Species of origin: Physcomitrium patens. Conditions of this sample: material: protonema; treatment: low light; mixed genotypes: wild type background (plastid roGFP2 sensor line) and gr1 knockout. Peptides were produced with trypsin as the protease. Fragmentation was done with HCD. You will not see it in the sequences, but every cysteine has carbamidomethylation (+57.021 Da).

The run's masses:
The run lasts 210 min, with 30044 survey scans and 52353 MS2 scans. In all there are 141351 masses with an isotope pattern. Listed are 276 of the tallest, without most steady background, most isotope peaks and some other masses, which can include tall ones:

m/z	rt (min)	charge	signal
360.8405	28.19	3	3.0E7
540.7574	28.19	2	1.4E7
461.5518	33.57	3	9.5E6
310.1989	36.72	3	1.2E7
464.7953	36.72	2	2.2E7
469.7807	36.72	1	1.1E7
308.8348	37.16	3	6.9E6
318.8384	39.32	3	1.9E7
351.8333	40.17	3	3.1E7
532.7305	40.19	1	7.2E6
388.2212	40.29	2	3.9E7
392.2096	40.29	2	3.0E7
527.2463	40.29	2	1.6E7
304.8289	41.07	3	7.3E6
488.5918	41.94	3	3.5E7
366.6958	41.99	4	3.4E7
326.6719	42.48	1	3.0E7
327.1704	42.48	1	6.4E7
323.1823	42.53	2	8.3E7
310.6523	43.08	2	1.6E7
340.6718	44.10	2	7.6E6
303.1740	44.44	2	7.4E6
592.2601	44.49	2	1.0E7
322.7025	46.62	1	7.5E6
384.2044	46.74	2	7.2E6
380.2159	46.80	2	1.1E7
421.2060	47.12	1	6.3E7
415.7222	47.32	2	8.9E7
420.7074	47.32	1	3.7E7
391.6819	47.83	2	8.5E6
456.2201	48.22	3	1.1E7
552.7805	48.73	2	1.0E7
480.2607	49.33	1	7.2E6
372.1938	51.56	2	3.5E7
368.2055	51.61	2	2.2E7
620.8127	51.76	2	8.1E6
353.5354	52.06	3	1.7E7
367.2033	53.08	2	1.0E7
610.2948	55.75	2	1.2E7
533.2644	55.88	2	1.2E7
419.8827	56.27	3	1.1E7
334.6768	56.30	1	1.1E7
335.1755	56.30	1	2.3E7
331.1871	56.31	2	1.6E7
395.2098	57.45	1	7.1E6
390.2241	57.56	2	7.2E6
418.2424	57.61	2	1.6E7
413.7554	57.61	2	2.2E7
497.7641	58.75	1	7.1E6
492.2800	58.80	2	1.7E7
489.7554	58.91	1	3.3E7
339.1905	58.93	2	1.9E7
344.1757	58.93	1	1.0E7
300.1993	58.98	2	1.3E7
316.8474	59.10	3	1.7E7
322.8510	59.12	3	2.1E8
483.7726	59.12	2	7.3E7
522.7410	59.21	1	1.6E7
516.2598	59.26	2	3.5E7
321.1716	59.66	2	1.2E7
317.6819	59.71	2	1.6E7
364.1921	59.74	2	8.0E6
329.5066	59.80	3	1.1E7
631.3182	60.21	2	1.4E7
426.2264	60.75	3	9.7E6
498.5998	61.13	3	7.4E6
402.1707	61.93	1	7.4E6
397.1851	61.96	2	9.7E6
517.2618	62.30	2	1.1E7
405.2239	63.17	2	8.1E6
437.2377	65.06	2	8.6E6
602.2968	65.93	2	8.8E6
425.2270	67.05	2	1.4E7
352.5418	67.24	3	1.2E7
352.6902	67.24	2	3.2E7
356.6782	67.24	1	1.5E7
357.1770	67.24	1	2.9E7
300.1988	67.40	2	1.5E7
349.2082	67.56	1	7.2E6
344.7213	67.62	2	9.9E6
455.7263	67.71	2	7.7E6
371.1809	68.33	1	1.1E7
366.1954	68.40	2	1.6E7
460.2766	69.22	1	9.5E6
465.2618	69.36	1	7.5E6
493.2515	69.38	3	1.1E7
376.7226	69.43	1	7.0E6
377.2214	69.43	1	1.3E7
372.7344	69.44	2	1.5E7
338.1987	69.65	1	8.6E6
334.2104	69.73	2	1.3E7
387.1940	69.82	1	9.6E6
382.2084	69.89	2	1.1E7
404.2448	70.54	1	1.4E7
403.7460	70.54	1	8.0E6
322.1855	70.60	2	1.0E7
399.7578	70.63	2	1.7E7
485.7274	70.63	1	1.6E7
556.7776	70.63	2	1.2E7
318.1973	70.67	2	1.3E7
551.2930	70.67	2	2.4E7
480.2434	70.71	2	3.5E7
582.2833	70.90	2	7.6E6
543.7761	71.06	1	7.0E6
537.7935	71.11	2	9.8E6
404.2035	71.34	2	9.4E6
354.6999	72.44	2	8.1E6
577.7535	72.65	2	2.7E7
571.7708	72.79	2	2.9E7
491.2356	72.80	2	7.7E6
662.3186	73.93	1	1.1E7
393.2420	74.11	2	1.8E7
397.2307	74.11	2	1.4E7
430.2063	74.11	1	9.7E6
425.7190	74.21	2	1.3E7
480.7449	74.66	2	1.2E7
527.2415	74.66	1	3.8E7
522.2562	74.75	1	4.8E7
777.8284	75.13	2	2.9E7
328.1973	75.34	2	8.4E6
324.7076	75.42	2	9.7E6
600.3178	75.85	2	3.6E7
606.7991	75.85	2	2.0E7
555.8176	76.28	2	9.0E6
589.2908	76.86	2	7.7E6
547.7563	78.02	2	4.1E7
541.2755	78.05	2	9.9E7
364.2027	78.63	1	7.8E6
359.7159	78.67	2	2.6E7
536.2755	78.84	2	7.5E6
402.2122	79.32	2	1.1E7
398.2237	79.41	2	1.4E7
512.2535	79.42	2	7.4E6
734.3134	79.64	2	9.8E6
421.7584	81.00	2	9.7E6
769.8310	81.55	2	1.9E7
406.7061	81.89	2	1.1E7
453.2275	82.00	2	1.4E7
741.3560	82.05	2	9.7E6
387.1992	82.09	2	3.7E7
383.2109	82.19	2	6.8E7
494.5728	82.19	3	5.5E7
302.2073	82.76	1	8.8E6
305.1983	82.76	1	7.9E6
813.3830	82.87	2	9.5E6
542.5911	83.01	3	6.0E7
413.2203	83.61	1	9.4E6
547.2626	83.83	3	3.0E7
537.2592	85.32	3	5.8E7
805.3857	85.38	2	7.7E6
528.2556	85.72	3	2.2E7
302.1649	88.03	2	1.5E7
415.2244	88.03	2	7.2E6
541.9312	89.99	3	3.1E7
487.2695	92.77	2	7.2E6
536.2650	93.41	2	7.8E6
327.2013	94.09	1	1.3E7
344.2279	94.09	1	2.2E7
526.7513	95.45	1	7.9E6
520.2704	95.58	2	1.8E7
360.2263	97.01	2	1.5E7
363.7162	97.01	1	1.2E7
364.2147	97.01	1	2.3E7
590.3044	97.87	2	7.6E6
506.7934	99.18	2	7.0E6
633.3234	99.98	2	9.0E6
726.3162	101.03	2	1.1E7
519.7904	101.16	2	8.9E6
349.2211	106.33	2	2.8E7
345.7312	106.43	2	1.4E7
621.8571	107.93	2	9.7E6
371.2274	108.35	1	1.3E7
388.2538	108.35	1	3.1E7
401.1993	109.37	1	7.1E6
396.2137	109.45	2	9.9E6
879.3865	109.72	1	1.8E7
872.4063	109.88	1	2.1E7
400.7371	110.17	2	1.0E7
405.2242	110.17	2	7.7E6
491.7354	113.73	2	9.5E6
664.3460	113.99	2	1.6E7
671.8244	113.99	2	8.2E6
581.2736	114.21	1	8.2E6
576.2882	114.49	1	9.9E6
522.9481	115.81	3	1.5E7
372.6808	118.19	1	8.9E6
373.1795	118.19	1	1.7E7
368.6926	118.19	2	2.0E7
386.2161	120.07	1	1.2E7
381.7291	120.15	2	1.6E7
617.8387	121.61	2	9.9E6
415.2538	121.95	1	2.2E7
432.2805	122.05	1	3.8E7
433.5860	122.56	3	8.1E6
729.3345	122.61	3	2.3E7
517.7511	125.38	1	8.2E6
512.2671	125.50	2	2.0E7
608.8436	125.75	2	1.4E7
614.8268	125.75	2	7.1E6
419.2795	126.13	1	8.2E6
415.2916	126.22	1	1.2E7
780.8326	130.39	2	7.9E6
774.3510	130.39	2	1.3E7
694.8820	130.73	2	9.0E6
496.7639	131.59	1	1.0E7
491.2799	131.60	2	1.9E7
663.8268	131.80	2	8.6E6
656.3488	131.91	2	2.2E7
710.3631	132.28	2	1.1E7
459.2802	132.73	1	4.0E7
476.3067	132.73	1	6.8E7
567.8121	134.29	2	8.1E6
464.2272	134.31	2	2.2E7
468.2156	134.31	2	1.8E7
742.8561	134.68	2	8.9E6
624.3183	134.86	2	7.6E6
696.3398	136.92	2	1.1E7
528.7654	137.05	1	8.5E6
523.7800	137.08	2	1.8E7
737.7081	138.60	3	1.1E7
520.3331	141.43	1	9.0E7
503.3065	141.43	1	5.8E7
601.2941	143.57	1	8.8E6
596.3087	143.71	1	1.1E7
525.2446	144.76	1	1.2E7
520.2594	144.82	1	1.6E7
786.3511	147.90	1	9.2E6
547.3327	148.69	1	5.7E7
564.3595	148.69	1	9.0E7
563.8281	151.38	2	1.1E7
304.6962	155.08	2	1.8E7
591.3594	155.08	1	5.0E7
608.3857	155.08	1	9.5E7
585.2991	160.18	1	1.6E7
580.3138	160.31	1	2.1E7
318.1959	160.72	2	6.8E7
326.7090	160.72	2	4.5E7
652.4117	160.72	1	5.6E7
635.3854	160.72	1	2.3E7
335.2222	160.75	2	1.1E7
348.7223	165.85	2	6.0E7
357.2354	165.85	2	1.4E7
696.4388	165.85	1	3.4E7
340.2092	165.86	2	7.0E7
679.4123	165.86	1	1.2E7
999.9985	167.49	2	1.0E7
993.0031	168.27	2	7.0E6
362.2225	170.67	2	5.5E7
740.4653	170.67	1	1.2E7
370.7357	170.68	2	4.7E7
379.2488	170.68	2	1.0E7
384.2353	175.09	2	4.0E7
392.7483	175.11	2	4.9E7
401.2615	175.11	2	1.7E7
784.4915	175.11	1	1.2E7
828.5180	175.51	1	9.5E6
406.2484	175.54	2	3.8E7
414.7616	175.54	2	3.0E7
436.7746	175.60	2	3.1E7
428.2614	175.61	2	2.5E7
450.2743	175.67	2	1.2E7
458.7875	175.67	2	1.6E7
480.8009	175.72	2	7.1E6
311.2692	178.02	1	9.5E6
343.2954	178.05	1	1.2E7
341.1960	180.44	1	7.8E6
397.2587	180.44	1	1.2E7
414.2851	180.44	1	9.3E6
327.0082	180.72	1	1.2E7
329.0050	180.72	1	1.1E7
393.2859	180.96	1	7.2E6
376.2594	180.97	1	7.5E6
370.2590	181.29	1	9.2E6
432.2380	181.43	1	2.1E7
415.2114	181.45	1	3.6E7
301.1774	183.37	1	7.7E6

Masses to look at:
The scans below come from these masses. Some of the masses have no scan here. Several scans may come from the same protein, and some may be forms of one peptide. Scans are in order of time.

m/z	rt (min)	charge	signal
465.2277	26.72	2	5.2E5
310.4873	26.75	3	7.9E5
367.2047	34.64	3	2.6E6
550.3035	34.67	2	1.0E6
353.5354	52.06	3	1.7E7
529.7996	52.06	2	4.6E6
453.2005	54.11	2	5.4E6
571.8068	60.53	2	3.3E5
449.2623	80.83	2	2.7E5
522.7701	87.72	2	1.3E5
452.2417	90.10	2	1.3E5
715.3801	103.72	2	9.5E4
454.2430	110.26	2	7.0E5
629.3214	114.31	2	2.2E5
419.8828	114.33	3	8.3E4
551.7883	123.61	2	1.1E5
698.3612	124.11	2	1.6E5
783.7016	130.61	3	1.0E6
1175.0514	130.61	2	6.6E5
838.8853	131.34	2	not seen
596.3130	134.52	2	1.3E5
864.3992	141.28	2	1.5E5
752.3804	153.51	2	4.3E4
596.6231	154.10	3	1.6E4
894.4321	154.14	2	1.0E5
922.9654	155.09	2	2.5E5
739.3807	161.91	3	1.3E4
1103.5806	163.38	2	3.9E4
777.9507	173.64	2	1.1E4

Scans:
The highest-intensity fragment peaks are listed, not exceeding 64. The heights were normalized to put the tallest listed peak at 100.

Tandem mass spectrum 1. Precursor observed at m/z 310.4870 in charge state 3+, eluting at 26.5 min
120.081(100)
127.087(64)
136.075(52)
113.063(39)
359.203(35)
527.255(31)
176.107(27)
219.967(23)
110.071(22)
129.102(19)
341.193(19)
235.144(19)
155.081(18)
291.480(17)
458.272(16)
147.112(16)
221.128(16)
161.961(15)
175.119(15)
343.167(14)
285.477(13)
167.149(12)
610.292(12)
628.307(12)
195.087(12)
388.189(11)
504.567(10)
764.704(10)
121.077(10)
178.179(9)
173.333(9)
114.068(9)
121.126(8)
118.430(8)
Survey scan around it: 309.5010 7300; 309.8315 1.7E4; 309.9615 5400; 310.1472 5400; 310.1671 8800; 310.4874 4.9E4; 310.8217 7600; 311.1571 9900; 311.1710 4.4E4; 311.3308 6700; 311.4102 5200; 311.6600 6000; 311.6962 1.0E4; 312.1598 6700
Identified fragments: y1 +K at 147.11; y3 +GH at 341.19; y5 +GE at 527.26; y6 +T at 628.31; y7++ +F at 388.19; y8+++ +P at 291.48; b2 +GP at 155.08; y1-H2O at 129.10; y6-H2O at 610.29; a2 at 127.09; internal GH at 195.09; immonium H at 110.07; immonium F at 120.08
Top candidate: GPFTGEGHK - 98%
From: Photosystem I P700 chlorophyll a apoprotein A1 (psaA, Q8MFA3)

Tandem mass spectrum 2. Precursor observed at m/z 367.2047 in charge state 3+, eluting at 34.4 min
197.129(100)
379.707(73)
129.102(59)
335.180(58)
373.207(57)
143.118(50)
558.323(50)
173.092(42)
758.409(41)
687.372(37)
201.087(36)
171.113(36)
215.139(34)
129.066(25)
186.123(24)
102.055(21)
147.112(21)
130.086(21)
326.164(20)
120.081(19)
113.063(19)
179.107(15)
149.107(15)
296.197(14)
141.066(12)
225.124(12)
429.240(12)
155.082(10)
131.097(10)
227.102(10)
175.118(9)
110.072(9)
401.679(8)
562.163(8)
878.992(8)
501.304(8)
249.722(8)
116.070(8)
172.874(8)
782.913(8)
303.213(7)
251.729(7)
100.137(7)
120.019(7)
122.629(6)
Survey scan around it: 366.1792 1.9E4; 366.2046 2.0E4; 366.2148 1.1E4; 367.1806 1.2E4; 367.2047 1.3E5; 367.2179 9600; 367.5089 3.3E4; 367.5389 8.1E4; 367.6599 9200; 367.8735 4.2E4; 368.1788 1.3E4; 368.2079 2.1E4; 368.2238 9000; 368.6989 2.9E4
Identified fragments: y1 +K at 147.11; y3 +PE at 373.21; y4 +K at 501.30; y5 +G at 558.32; y6 +E at 687.37; y7 +A at 758.41; y7++ at 379.71; y8++ +V at 429.24; y1-H2O at 129.10; y1-NH3 at 130.09; y6-H2O++ at 335.18; b2-H2O at 225.12; a1 at 102.06; a2 at 215.14; internal VA-CO at 143.12; internal VA at 171.11; internal AE-CO at 173.09; internal GK at 186.12; internal AE at 201.09; internal PE at 227.10
Top candidate: ELVAEGKPEK - 99%
From: 33 kDa subunit of oxygen evolving system of photosystem II (PHYPA_006634, A9SA96)

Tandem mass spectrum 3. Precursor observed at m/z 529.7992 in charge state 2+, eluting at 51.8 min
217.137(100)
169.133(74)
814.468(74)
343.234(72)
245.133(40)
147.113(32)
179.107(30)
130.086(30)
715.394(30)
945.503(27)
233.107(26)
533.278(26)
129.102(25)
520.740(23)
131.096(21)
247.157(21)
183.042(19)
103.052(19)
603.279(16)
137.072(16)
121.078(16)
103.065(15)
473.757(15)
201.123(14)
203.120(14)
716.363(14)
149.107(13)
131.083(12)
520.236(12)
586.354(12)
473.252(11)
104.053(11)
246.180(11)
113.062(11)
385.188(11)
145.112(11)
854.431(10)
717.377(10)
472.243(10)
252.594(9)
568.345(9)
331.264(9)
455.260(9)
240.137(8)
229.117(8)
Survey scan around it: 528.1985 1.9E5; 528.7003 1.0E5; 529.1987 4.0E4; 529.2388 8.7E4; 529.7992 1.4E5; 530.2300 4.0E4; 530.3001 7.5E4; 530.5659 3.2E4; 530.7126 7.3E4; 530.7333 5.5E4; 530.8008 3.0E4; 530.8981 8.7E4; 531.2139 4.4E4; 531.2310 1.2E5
Identified fragments: y1 +K at 147.11; y2 +V at 246.18; y3 +P at 343.23; y5 +KD at 586.35; y6 +E at 715.39; y7 +V at 814.47; y8 +M at 945.50; y8++ at 473.25; b2 +IM at 245.13; b6 at 716.36; y1-H2O at 129.10; y1-NH3 at 130.09; y5-H2O at 568.35; a2 at 217.14; internal VE-CO at 201.12; internal VE at 229.12; internal VEKD at 472.24; immonium M at 104.05
Top candidate: IMVEKDPVK - 99%
From: Photosystem I P700 chlorophyll a apoprotein A1 (psaA, Q8MFA3)

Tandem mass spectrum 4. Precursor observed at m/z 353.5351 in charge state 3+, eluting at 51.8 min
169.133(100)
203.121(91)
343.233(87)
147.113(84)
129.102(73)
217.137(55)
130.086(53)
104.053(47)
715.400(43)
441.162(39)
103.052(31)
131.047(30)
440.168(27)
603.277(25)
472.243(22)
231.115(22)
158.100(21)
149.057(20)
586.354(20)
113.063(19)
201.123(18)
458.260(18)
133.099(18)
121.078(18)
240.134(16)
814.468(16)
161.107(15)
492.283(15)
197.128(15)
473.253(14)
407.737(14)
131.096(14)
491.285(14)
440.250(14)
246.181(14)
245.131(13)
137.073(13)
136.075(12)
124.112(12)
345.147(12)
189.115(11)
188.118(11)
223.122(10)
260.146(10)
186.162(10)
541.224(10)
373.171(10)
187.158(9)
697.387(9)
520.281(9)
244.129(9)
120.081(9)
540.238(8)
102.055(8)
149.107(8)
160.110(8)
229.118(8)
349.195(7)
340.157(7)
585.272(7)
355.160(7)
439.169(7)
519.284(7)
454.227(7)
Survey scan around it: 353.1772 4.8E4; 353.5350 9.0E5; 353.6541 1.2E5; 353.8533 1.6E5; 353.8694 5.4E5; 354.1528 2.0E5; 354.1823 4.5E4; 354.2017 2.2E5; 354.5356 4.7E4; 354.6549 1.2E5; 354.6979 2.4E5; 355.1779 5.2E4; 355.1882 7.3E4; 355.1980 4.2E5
The same neutral mass as scan 3, at another charge and at about the same time. Shared peaks include that scan's b2, y1, y2, y3, y5, y6, y7 and y8++.
Identified fragments: y1 +K at 147.11; y2 +V at 246.18; y3 +P at 343.23; y4 +D at 458.26; y5 +K at 586.35; y6 +E at 715.40; y7 +V at 814.47; y7++ at 407.74; y8++ +M at 473.25; b2 +IM at 245.13; y1-H2O at 129.10; y1-NH3 at 130.09; y4-H2O at 440.25; y6-H2O at 697.39; y6-H2O++ at 349.20; a2 at 217.14; internal EKD-H2O at 355.16; internal EKD at 373.17; internal VEKD at 472.24; immonium E at 102.06; immonium M at 104.05
Top candidate: IMVEKDPVK - 99%
From: Photosystem I P700 chlorophyll a apoprotein A1 (psaA, Q8MFA3)

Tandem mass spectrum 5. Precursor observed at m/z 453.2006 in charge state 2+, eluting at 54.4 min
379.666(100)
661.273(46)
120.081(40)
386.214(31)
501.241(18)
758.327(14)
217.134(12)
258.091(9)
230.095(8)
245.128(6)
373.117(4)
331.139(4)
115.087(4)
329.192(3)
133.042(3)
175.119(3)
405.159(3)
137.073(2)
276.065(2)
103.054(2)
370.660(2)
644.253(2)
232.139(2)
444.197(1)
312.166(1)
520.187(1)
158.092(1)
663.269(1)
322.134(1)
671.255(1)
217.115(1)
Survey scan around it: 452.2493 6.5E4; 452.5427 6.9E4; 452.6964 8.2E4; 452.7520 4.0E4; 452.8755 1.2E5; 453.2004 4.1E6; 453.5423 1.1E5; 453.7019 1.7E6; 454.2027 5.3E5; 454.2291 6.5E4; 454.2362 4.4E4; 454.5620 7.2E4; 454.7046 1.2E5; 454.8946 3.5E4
Identified fragments: y1 +R at 175.12; y2 +G at 232.14; y3 +P at 329.19; y4 +G at 386.21; y5 +D at 501.24; y6 +C at 661.27; y6++ at 331.14; y7 +P at 758.33; y7++ at 379.67; b2 +FP at 245.13; b3 +C at 405.16; b4 +D at 520.19; y1-NH3 at 158.09; y3-NH3 at 312.17; y6-H2O++ at 322.13; y7-H2O++ at 370.66; a2 at 217.13; prec-H2O++ at 444.20; internal PC-CO at 230.10; internal PC at 258.09; internal CD at 276.07; internal PCD at 373.12; immonium F at 120.08; immonium C(cam) at 133.04
Top candidate: FPCDGPGR - 99%
From: Photosystem I P700 chlorophyll a apoprotein A1 (psaA, Q8MFA3) (or a close relative)

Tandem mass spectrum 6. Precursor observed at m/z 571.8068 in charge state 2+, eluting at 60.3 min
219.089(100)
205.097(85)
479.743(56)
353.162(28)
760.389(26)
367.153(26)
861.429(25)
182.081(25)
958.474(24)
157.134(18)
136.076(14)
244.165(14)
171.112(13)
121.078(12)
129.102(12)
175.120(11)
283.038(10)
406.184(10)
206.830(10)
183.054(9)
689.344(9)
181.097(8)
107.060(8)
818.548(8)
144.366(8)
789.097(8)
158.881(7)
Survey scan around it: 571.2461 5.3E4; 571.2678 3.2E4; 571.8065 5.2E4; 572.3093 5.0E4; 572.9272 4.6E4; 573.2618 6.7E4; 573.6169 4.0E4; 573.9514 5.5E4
Identified fragments: y2 +PK at 244.17; y6 at 689.34; y8 +TA at 861.43; y9 +P at 958.47; y9++ at 479.74; y1-H2O at 129.10; a2 at 157.13
Top candidate: ALPTATNETPK - 99%
From: 60S ribosomal protein L18a (LOC112276918, A9S8S7)

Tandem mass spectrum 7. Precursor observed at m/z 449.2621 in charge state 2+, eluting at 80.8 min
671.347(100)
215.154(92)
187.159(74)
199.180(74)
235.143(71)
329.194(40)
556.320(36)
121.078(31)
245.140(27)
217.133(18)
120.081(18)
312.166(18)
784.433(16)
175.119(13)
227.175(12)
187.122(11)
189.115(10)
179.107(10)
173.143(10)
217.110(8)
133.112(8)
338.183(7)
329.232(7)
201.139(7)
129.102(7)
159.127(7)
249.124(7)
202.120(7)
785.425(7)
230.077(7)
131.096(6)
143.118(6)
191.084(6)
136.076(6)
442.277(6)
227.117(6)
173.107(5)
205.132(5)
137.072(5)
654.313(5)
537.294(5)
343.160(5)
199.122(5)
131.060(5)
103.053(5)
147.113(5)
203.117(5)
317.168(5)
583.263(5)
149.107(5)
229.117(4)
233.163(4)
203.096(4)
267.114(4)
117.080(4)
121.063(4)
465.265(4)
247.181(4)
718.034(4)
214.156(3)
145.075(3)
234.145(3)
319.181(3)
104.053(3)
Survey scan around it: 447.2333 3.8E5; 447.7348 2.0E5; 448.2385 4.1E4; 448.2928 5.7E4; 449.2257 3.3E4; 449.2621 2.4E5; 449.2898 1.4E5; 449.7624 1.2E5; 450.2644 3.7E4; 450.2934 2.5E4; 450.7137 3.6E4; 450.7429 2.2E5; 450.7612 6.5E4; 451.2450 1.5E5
Identified fragments: y1 +R at 175.12; y3 +PG at 329.19; y4 +I at 442.28; y5 +N at 556.32; y6 +D at 671.35; y7 +I at 784.43; b2 +II at 227.18; y3-NH3 at 312.17; a2 at 199.18; internal IDN at 343.16
Top candidate: IIDNIPGR - 99%
From: alanine transaminase (LOC112278870, A0A2K1L012)

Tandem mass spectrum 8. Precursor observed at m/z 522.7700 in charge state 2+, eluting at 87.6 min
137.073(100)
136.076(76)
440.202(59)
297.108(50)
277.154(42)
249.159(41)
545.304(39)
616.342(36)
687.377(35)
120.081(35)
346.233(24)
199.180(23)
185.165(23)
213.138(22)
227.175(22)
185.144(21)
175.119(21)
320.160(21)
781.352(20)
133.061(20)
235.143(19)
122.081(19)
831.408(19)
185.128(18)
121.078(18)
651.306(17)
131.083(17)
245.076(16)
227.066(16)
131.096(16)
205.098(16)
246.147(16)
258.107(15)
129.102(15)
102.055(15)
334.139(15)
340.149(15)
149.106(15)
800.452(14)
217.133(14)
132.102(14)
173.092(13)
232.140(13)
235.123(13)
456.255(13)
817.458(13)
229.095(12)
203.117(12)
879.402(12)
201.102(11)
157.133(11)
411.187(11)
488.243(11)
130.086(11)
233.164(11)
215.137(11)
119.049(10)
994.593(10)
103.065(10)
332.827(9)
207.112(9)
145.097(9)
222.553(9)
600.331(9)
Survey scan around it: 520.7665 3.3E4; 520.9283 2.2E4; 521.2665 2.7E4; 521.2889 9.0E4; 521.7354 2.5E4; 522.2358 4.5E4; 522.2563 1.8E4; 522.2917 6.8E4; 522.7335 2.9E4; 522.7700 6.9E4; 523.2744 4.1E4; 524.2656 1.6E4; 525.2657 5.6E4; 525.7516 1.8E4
Identified fragments: y1 +R at 175.12; y5 at 545.30; y6 +A at 616.34; y7 +A at 687.38; y8 +I at 800.45; b2 +ED at 245.08; b2-H2O at 227.07; b3-H2O at 340.15; b4-H2O at 411.19; a1 at 102.06
Top candidate: EDIAAGIEAR - 99%
From: alanine transaminase (LOC112278870, A0A2K1L012)

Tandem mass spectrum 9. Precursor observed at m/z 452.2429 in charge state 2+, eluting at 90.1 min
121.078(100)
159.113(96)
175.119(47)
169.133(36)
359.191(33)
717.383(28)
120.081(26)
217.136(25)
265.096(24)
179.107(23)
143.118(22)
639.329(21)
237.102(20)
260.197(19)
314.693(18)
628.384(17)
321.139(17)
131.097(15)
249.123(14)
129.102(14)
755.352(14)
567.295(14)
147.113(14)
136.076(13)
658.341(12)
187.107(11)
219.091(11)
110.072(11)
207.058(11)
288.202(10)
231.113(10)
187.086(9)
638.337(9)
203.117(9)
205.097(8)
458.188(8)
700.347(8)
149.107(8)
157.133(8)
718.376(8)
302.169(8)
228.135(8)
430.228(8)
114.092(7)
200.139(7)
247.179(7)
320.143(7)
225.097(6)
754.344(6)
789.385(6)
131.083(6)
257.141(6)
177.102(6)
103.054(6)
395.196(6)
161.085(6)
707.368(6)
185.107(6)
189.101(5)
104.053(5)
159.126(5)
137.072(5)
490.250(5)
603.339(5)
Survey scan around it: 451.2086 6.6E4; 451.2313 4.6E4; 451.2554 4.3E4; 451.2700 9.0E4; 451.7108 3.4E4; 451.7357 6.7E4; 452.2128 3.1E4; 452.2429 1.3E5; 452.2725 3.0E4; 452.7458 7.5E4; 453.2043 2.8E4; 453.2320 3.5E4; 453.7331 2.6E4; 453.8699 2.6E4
Identified fragments: y1 +K at 147.11; y2 +L at 260.20; y4 +DD at 490.25; y5 +L at 603.34; y5++ at 302.17; y6 +N at 717.38; y6++ at 359.19; b2 +SV at 187.11; y1-H2O at 129.10; y6-NH3 at 700.35; a2 at 159.11; internal NLDD at 458.19
Top candidate: SVNLDDLK - 98%
From: Glycolipid transfer protein domain-containing protein (LOC112294806, A9SNR1)

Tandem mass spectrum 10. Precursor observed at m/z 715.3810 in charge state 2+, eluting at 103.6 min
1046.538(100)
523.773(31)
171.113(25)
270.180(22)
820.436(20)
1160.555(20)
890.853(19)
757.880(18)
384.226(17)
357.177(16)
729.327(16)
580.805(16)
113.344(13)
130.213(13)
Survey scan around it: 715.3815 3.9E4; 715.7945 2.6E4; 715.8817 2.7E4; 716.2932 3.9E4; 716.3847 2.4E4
Identified fragments: y8 at 820.44; y10 +PE at 1046.54; y10++ at 523.77; y11++ +N at 580.81; b2 +LG at 171.11; b3 +V at 270.18; b4 +N at 384.23
Top candidate: LGVNPEASSSEIVK - 90%
From: J domain-containing protein (LOC112280858, A9RK51)

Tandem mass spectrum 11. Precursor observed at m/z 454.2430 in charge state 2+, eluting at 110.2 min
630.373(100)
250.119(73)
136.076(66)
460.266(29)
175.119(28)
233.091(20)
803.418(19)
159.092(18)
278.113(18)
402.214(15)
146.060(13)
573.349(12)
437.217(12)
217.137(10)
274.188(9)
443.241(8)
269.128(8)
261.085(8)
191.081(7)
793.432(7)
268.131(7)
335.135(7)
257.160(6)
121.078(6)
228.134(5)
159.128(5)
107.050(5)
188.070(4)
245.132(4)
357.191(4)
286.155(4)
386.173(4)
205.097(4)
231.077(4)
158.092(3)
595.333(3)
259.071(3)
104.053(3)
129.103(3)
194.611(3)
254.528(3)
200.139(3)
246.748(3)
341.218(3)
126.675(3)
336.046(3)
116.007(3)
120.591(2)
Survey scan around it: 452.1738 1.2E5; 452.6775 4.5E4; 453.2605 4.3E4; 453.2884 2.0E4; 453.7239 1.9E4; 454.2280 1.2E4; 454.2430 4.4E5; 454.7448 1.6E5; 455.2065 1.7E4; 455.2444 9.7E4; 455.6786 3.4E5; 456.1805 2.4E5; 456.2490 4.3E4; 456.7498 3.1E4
Identified fragments: y1 +R at 175.12; y2 +V at 274.19; y3 +W at 460.27; y4 +I at 573.35; y5 +G at 630.37; y6 +Y at 793.43; b2 +NY at 278.11; b3 +G at 335.14; y1-NH3 at 158.09; y2-NH3 at 257.16; y3-NH3 at 443.24; b2-NH3 at 261.09; a2 at 250.12; internal WV at 286.16; internal GIW at 357.19; immonium Y at 136.08; immonium W at 159.09
Top candidate: NYGIWVR - 99%
From: 60S ribosomal protein L18a (LOC112276918, A9S8S7)

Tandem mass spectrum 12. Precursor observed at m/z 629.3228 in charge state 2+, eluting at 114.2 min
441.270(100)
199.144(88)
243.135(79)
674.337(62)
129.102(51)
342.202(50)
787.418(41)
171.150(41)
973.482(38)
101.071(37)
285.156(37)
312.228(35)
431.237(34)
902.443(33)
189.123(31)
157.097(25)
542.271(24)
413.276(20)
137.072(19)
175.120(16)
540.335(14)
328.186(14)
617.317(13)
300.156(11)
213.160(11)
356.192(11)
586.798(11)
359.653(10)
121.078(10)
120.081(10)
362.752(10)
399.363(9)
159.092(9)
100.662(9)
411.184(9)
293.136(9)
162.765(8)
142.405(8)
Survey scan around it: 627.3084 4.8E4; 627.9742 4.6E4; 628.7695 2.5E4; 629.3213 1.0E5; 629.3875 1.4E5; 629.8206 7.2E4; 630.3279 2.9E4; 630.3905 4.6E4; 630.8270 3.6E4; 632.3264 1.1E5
Identified fragments: y1 +R at 175.12; y4 +AAN at 431.24; y5 +W at 617.32; y6 +G at 674.34; y7 +L at 787.42; y8 +D at 902.44; y9 +A at 973.48; b2 +GV at 157.10; b3 +Q at 285.16; b4 +A at 356.19; y10-H2O++ at 542.27; a2 at 129.10; internal ADL at 300.16; immonium Q at 101.07; immonium W at 159.09
Top candidate: GVQADLGWAANR - 99%
From: Uncharacterized protein (LOC112281315, A9T9E6)

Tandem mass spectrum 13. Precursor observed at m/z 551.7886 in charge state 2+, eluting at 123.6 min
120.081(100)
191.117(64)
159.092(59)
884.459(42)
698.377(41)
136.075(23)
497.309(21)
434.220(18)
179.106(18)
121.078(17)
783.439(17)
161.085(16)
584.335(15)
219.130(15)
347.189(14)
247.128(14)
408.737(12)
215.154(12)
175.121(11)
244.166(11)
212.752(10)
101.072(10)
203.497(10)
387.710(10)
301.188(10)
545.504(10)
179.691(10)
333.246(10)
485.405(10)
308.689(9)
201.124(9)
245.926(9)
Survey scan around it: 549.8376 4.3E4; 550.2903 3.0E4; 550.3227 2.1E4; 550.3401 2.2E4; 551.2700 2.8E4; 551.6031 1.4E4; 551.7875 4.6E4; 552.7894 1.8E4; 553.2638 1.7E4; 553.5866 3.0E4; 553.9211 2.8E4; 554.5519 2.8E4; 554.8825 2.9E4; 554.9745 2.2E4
Identified fragments: y2 +PK at 244.17; y3 +G at 301.19; y5 +PV at 497.31; y6 +S at 584.34; y7 +N at 698.38; y8 +W at 884.46; y8-NH3++ at 434.22; a2 at 191.12; immonium F at 120.08; immonium W at 159.09
Top candidate: AFWNSPVGPK - 99%
From: Mitochondrial pyruvate carrier (LOC112288125, A0A2K1JVL9)

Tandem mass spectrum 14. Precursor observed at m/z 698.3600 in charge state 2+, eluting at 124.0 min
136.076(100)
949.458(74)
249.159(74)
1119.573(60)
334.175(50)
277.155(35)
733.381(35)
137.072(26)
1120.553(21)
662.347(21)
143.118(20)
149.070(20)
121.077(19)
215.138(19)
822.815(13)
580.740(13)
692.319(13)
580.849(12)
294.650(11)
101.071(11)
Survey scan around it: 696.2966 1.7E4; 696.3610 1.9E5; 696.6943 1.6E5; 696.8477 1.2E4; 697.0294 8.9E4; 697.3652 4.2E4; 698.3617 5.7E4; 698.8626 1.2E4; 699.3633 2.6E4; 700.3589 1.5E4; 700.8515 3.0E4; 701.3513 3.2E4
Identified fragments: y6 at 662.35; y7 +A at 733.38; y9 +SE at 949.46; y11 +GL at 1119.57; b2 +YI at 277.16; b3 +G at 334.18; a2 at 249.16; internal TI at 215.14; immonium Y at 136.08
Top candidate: YIGLSEASADTIR - 45%; else YLGLSEASASEIR - 45%
Different peptides fit this precursor.
From: NADP-dependent oxidoreductase domain-containing protein (LOC112283815, A9TSS9), if the peptide is right

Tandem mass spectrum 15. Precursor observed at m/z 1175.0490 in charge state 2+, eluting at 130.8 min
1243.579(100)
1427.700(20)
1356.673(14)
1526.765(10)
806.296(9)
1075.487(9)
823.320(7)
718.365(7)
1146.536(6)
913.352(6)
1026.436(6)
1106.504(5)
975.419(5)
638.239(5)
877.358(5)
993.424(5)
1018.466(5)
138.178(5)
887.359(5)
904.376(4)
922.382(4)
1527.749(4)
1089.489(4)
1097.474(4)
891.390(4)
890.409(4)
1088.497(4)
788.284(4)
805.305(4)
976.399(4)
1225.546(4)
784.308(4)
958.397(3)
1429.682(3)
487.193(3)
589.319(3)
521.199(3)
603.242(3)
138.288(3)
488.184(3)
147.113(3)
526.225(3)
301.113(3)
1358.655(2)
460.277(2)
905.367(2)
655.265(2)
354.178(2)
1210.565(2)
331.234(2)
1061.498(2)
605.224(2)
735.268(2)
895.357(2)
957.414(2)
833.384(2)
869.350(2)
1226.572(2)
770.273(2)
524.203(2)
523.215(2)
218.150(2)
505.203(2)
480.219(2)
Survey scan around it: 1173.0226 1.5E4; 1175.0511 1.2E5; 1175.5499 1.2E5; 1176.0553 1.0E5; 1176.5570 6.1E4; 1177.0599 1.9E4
Identified fragments: y1 +K at 147.11; y2 +A at 218.15; y3 +L at 331.23; y4 +E at 460.28; y5 +E at 589.32; y6 +E at 718.37; y7 +D at 833.38; y8 +G at 890.41; y10 +GA at 1018.47; y11 +G at 1075.49; y12 +A at 1146.54; y13 +P at 1243.58; y14 +L at 1356.67; y15 +A at 1427.70; y16 +V at 1526.77; b6 at 523.22; b7 +D at 638.24; b9 +NA at 823.32; b10 +V at 922.38; b11 +A at 993.42; b12 +L at 1106.50; b6-H2O at 505.20; b8-NH3 at 735.27; b9-H2O at 805.31; b9-NH3 at 806.30; b10-H2O at 904.38; b10-NH3 at 905.37; b11-H2O at 975.42; b11-NH3 at 976.40; b12-H2O at 1088.50; b12-NH3 at 1089.49; internal DNA at 301.11; internal PAGGA at 354.18
Top candidate: GGSTGYDNAVALPAGGAGDEEELAK - 99%
From: 33 kDa subunit of oxygen evolving system of photosystem II (PHYPA_006634, A9SA96)

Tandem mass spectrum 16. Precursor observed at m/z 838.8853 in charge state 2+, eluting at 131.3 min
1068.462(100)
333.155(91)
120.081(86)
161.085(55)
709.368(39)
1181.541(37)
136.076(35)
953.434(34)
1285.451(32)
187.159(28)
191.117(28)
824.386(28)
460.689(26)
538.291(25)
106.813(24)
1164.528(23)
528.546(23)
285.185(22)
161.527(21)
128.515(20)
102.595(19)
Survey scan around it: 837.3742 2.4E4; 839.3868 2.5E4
Identified fragments: y4 at 538.29; y6 +GN at 709.37; y7 +N[Deamidated] at 824.39; y8 +E at 953.43; y9 +D at 1068.46; y10 +I at 1181.54; b3 +FAN at 333.16; y10-NH3 at 1164.53; a2 at 191.12; immonium F at 120.08; immonium Y at 136.08
Top candidate: FANYIDEN[Deamidated]GNYSIR - 98%
From: NADP-dependent oxidoreductase domain-containing protein (LOC112274402, A9TGX3)

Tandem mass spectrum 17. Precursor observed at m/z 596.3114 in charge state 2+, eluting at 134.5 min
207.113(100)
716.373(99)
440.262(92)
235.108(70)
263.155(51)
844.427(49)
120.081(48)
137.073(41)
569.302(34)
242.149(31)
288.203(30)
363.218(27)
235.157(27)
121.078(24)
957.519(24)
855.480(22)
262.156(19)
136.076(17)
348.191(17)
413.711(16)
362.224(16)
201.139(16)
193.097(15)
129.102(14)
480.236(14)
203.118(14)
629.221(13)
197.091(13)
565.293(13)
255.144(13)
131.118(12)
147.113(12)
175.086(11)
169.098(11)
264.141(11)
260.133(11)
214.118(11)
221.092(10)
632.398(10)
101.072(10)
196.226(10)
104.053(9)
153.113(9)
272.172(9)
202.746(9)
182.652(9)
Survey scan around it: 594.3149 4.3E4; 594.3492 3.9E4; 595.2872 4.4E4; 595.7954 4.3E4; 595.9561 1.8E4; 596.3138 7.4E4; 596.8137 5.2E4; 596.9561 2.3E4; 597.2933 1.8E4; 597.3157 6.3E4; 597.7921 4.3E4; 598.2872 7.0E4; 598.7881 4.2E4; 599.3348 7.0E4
Identified fragments: y2 +PR at 272.17; y4 +PA at 440.26; y5 +E at 569.30; y6 +F at 716.37; y7 +Q at 844.43; y8 +L at 957.52; b2 +SF at 235.11; b3 +L at 348.19; y2-NH3 at 255.14; y7-H2O++ at 413.71; a2 at 207.11; internal PA at 169.10; internal LQ at 242.15; immonium Q at 101.07; immonium F at 120.08
Top candidate: SFLQFEPAPR - 99%
From: Serine/threonine-protein phosphatase (LOC112281327, A0A2K1KQH4)

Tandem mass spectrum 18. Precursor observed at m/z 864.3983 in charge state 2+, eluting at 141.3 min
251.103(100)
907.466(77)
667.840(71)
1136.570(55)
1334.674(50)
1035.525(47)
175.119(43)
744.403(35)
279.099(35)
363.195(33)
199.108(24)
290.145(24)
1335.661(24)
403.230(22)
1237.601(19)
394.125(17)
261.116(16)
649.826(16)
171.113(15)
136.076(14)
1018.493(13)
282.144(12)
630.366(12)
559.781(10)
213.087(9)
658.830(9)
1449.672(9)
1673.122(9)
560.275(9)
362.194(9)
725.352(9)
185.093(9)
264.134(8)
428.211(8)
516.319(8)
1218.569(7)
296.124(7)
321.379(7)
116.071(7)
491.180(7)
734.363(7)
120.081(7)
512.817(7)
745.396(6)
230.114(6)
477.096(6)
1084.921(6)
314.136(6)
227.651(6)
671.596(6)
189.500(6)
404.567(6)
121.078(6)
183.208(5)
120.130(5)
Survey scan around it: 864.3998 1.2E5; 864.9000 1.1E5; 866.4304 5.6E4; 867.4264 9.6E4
Identified fragments: y1 +R at 175.12; y2 +D at 290.15; y3 +L at 403.23; y4 +L at 516.32; y5 +N at 630.37; y6 +N at 744.40; y7 +Y at 907.47; y8 +Q at 1035.53; y9 +T at 1136.57; y11 +PT at 1334.67; y11++ at 667.84; y12++ +D at 725.35; b2 +DY at 279.10; b3 +D at 394.13; b4 +P at 491.18; y8-NH3 at 1018.49; y9-H2O++ at 559.78; y9-NH3++ at 560.28; y11-H2O++ at 658.83; a2 at 251.10; internal PT-CO at 171.11; internal DP-CO at 185.09; internal PT at 199.11; internal DP at 213.09; internal TQ at 230.11; internal DPT-H2O at 296.12; internal DPT at 314.14; immonium Y at 136.08
Top candidate: DYDPTTQYNNLLDR - 99%
From: Photosystem I P700 chlorophyll a apoprotein A1 (psaA, Q8MFA3)

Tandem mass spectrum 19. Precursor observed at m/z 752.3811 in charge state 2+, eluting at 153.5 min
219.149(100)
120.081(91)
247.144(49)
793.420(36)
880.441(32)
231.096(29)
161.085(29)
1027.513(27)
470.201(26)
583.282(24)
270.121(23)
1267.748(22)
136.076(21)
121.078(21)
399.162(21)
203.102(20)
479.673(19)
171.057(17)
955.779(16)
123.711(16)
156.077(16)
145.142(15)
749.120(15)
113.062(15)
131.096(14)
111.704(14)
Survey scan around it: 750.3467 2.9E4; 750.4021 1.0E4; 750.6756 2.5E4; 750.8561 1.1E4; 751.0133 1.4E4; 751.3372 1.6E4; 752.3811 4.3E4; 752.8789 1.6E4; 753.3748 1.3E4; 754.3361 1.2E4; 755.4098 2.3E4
Identified fragments: y1 +H at 156.08; y2 +N at 270.12; y3 +E at 399.16; y4 +A at 470.20; y5 +L at 583.28; y7 +PI at 793.42; y8 +S at 880.44; y9 +F at 1027.51; b2 +FV at 247.14; a2 at 219.15; internal TE-CO at 203.10; internal TE at 231.10; immonium F at 120.08
Top candidate: FVTEFSPILAENH - 99%
From: Glycolipid transfer protein domain-containing protein (LOC112294806, A9SNR1)

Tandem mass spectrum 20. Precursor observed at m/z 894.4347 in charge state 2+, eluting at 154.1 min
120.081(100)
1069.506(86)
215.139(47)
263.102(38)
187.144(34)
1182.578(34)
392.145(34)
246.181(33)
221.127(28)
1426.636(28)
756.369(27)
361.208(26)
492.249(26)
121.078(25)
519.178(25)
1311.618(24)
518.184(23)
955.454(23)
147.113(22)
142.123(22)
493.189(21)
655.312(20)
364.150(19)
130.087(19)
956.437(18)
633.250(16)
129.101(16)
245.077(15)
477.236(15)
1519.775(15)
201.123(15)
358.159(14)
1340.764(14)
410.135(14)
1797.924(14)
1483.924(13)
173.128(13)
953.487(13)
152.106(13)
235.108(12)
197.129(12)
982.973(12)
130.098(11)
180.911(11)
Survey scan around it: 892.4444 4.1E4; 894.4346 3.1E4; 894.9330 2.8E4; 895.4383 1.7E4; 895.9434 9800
Identified fragments: y1 +K at 147.11; y2 +V at 246.18; y3 +D at 361.21; y4 +M at 492.25; y5 +Y at 655.31; y6 +T at 756.37; y8 +AQ at 955.45; y9 +N at 1069.51; y10 +I at 1182.58; y11 +E at 1311.62; y12 +D at 1426.64; b2 +LT at 215.14; b4 +FD at 477.24; y1-H2O at 129.10; y1-NH3 at 130.09; b2-H2O at 197.13; a2 at 187.14; internal FD-CO at 235.11; internal DE at 245.08; internal FD at 263.10; internal DEI at 358.16; internal TFD at 364.15; internal FDE at 392.15; immonium F at 120.08
Top candidate: LTFDEINAQTYMDVK - 99%
From: 33 kDa subunit of oxygen evolving system of photosystem II (PHYPA_006634, A9SA96)

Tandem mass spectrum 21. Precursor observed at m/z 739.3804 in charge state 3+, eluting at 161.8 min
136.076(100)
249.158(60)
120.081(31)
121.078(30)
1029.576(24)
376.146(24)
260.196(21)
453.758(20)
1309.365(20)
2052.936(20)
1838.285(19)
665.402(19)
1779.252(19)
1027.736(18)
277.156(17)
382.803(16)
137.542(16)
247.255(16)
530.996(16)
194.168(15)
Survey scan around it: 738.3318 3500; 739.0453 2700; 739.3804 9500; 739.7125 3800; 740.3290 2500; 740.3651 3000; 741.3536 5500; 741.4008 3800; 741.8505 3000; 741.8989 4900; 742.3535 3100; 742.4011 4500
Identified fragments: none
Top candidate: no confident match

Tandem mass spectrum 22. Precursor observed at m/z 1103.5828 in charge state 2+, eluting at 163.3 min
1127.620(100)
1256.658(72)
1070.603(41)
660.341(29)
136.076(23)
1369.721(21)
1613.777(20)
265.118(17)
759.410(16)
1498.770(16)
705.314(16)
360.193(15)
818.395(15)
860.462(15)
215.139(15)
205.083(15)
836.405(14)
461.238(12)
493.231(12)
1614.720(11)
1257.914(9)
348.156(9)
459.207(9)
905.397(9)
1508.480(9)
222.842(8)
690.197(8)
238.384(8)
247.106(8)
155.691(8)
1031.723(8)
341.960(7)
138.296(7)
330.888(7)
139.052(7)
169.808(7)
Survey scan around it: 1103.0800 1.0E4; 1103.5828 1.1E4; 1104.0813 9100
Identified fragments: y6 at 660.34; y7 +V at 759.41; y8 +T at 860.46; y10 +PL at 1070.60; y11 +G at 1127.62; y12 +E at 1256.66; y13 +I at 1369.72; y14 +E at 1498.77; b2 +LT at 215.14; b7 at 836.41; b3-H2O at 360.19; b4-H2O at 461.24; b7-H2O at 818.40; internal TY-H2O at 247.11; internal TY at 265.12; internal TLDE at 459.21; internal YTLD at 493.23; immonium Y at 136.08
Top candidate: LTYTLDEIEGPLTVSNGNLR picked at isotope +1 - 90%
From: 33 kDa subunit of oxygen evolving system of photosystem II (PHYPA_006634, A9SA96)

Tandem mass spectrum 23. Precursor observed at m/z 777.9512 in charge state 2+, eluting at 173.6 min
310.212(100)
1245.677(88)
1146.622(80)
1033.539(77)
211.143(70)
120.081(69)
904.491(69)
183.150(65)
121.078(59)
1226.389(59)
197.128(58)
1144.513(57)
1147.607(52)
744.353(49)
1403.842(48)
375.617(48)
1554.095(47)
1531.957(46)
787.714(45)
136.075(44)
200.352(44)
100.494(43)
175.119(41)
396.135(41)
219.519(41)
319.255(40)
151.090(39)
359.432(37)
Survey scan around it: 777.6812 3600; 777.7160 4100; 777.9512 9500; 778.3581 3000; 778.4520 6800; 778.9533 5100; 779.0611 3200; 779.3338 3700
Identified fragments: y1 +R at 175.12; y8 at 904.49; y9 +E at 1033.54; y10 +L at 1146.62; y11 +V at 1245.68; b2 +VP at 197.13; b3 +I at 310.21; immonium F at 120.08
Top candidate: VPIVLEDGPISFIR - 90%
From: Pyrrolidone-carboxylate peptidase (LOC112285792, A0A2K1K699)

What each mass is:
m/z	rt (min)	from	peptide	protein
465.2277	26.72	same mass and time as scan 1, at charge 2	GPFTGEGHK	psaA
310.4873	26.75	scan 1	GPFTGEGHK	psaA
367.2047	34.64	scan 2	ELVAEGKPEK	33 kDa subunit of oxygen evolving system of photosystem II (A9SA96)
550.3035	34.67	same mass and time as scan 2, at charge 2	ELVAEGKPEK	33 kDa subunit of oxygen evolving system of photosystem II (A9SA96)
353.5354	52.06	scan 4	IMVEKDPVK	psaA
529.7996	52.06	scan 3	IMVEKDPVK	psaA
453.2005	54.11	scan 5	FPCDGPGR	psaA (or a close relative)
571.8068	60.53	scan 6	ALPTATNETPK	60S ribosomal protein L18a (A9S8S7)
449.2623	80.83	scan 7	IIDNIPGR	alanine transaminase (A0A2K1L012)
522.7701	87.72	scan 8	EDIAAGIEAR	alanine transaminase (A0A2K1L012)
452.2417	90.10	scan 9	SVNLDDLK	Glycolipid transfer protein domain-containing protein (A9SNR1)
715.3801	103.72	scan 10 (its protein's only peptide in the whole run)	LGVNPEASSSEIVK	J domain-containing protein (A9RK51) (rests on one peptide)
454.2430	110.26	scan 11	NYGIWVR	60S ribosomal protein L18a (A9S8S7)
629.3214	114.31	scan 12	GVQADLGWAANR	Uncharacterized protein (A9T9E6)
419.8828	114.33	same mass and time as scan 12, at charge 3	GVQADLGWAANR	Uncharacterized protein (A9T9E6)
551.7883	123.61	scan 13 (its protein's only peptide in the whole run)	AFWNSPVGPK	Mitochondrial pyruvate carrier (A0A2K1JVL9) (rests on one peptide)
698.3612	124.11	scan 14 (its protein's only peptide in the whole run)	YIGLSEASADTIR (only a guess)	NADP-dependent oxidoreductase domain-containing protein (A9TSS9), if the peptide is right (rests on one peptide)
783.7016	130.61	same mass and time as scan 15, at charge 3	GGSTGYDNAVALPAGGAGDEEELAK	33 kDa subunit of oxygen evolving system of photosystem II (A9SA96)
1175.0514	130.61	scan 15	GGSTGYDNAVALPAGGAGDEEELAK	33 kDa subunit of oxygen evolving system of photosystem II (A9SA96)
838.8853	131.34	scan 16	FANYIDEN[Deamidated]GNYSIR	NADP-dependent oxidoreductase domain-containing protein (A9TGX3)
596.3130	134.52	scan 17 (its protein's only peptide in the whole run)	SFLQFEPAPR	Serine/threonine-protein phosphatase (A0A2K1KQH4) (rests on one peptide)
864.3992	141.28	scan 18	DYDPTTQYNNLLDR	psaA
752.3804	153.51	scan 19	FVTEFSPILAENH	Glycolipid transfer protein domain-containing protein (A9SNR1)
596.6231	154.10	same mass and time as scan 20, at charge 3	LTFDEINAQTYMDVK	33 kDa subunit of oxygen evolving system of photosystem II (A9SA96)
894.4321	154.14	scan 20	LTFDEINAQTYMDVK	33 kDa subunit of oxygen evolving system of photosystem II (A9SA96)
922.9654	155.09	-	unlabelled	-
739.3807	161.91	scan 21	unlabelled	-
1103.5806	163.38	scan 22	LTYTLDEIEGPLTVSNGNLR picked at isotope +1	33 kDa subunit of oxygen evolving system of photosystem II (A9SA96)
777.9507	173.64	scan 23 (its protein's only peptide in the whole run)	VPIVLEDGPISFIR	Pyrrolidone-carboxylate peptidase (A0A2K1K699) (rests on one peptide)

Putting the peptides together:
- Scans 1, 3, 4, 5 and 18: 4 peptides of Photosystem I P700 chlorophyll a apoprotein A1 (psaA, Q8MFA3). These scans cover residues 12-20, 328-336, 413-426 and 571-578 of its 750 residues. 1 of the peptides could also come from a close relative.
- Scans 2, 15, 20 and 22: 4 peptides of 33 kDa subunit of oxygen evolving system of photosystem II (PHYPA_006634, A9SA96). These scans cover residues 87-101, 162-181, 211-220 and 242-266 of its 327 residues.
- Scans 6 and 11: 2 peptides of 60S ribosomal protein L18a (LOC112276918, A9S8S7). These scans cover residues 14-24 and 75-81 of its 177 residues.
- Scans 7 and 8: 2 peptides of alanine transaminase (LOC112278870, A0A2K1L012). These scans cover residues 168-175 and 191-200 of its 550 residues.
- Scans 9 and 19: 2 peptides of Glycolipid transfer protein domain-containing protein (LOC112294806, A9SNR1). These scans cover residues 178-190 and 195-202 of its 204 residues.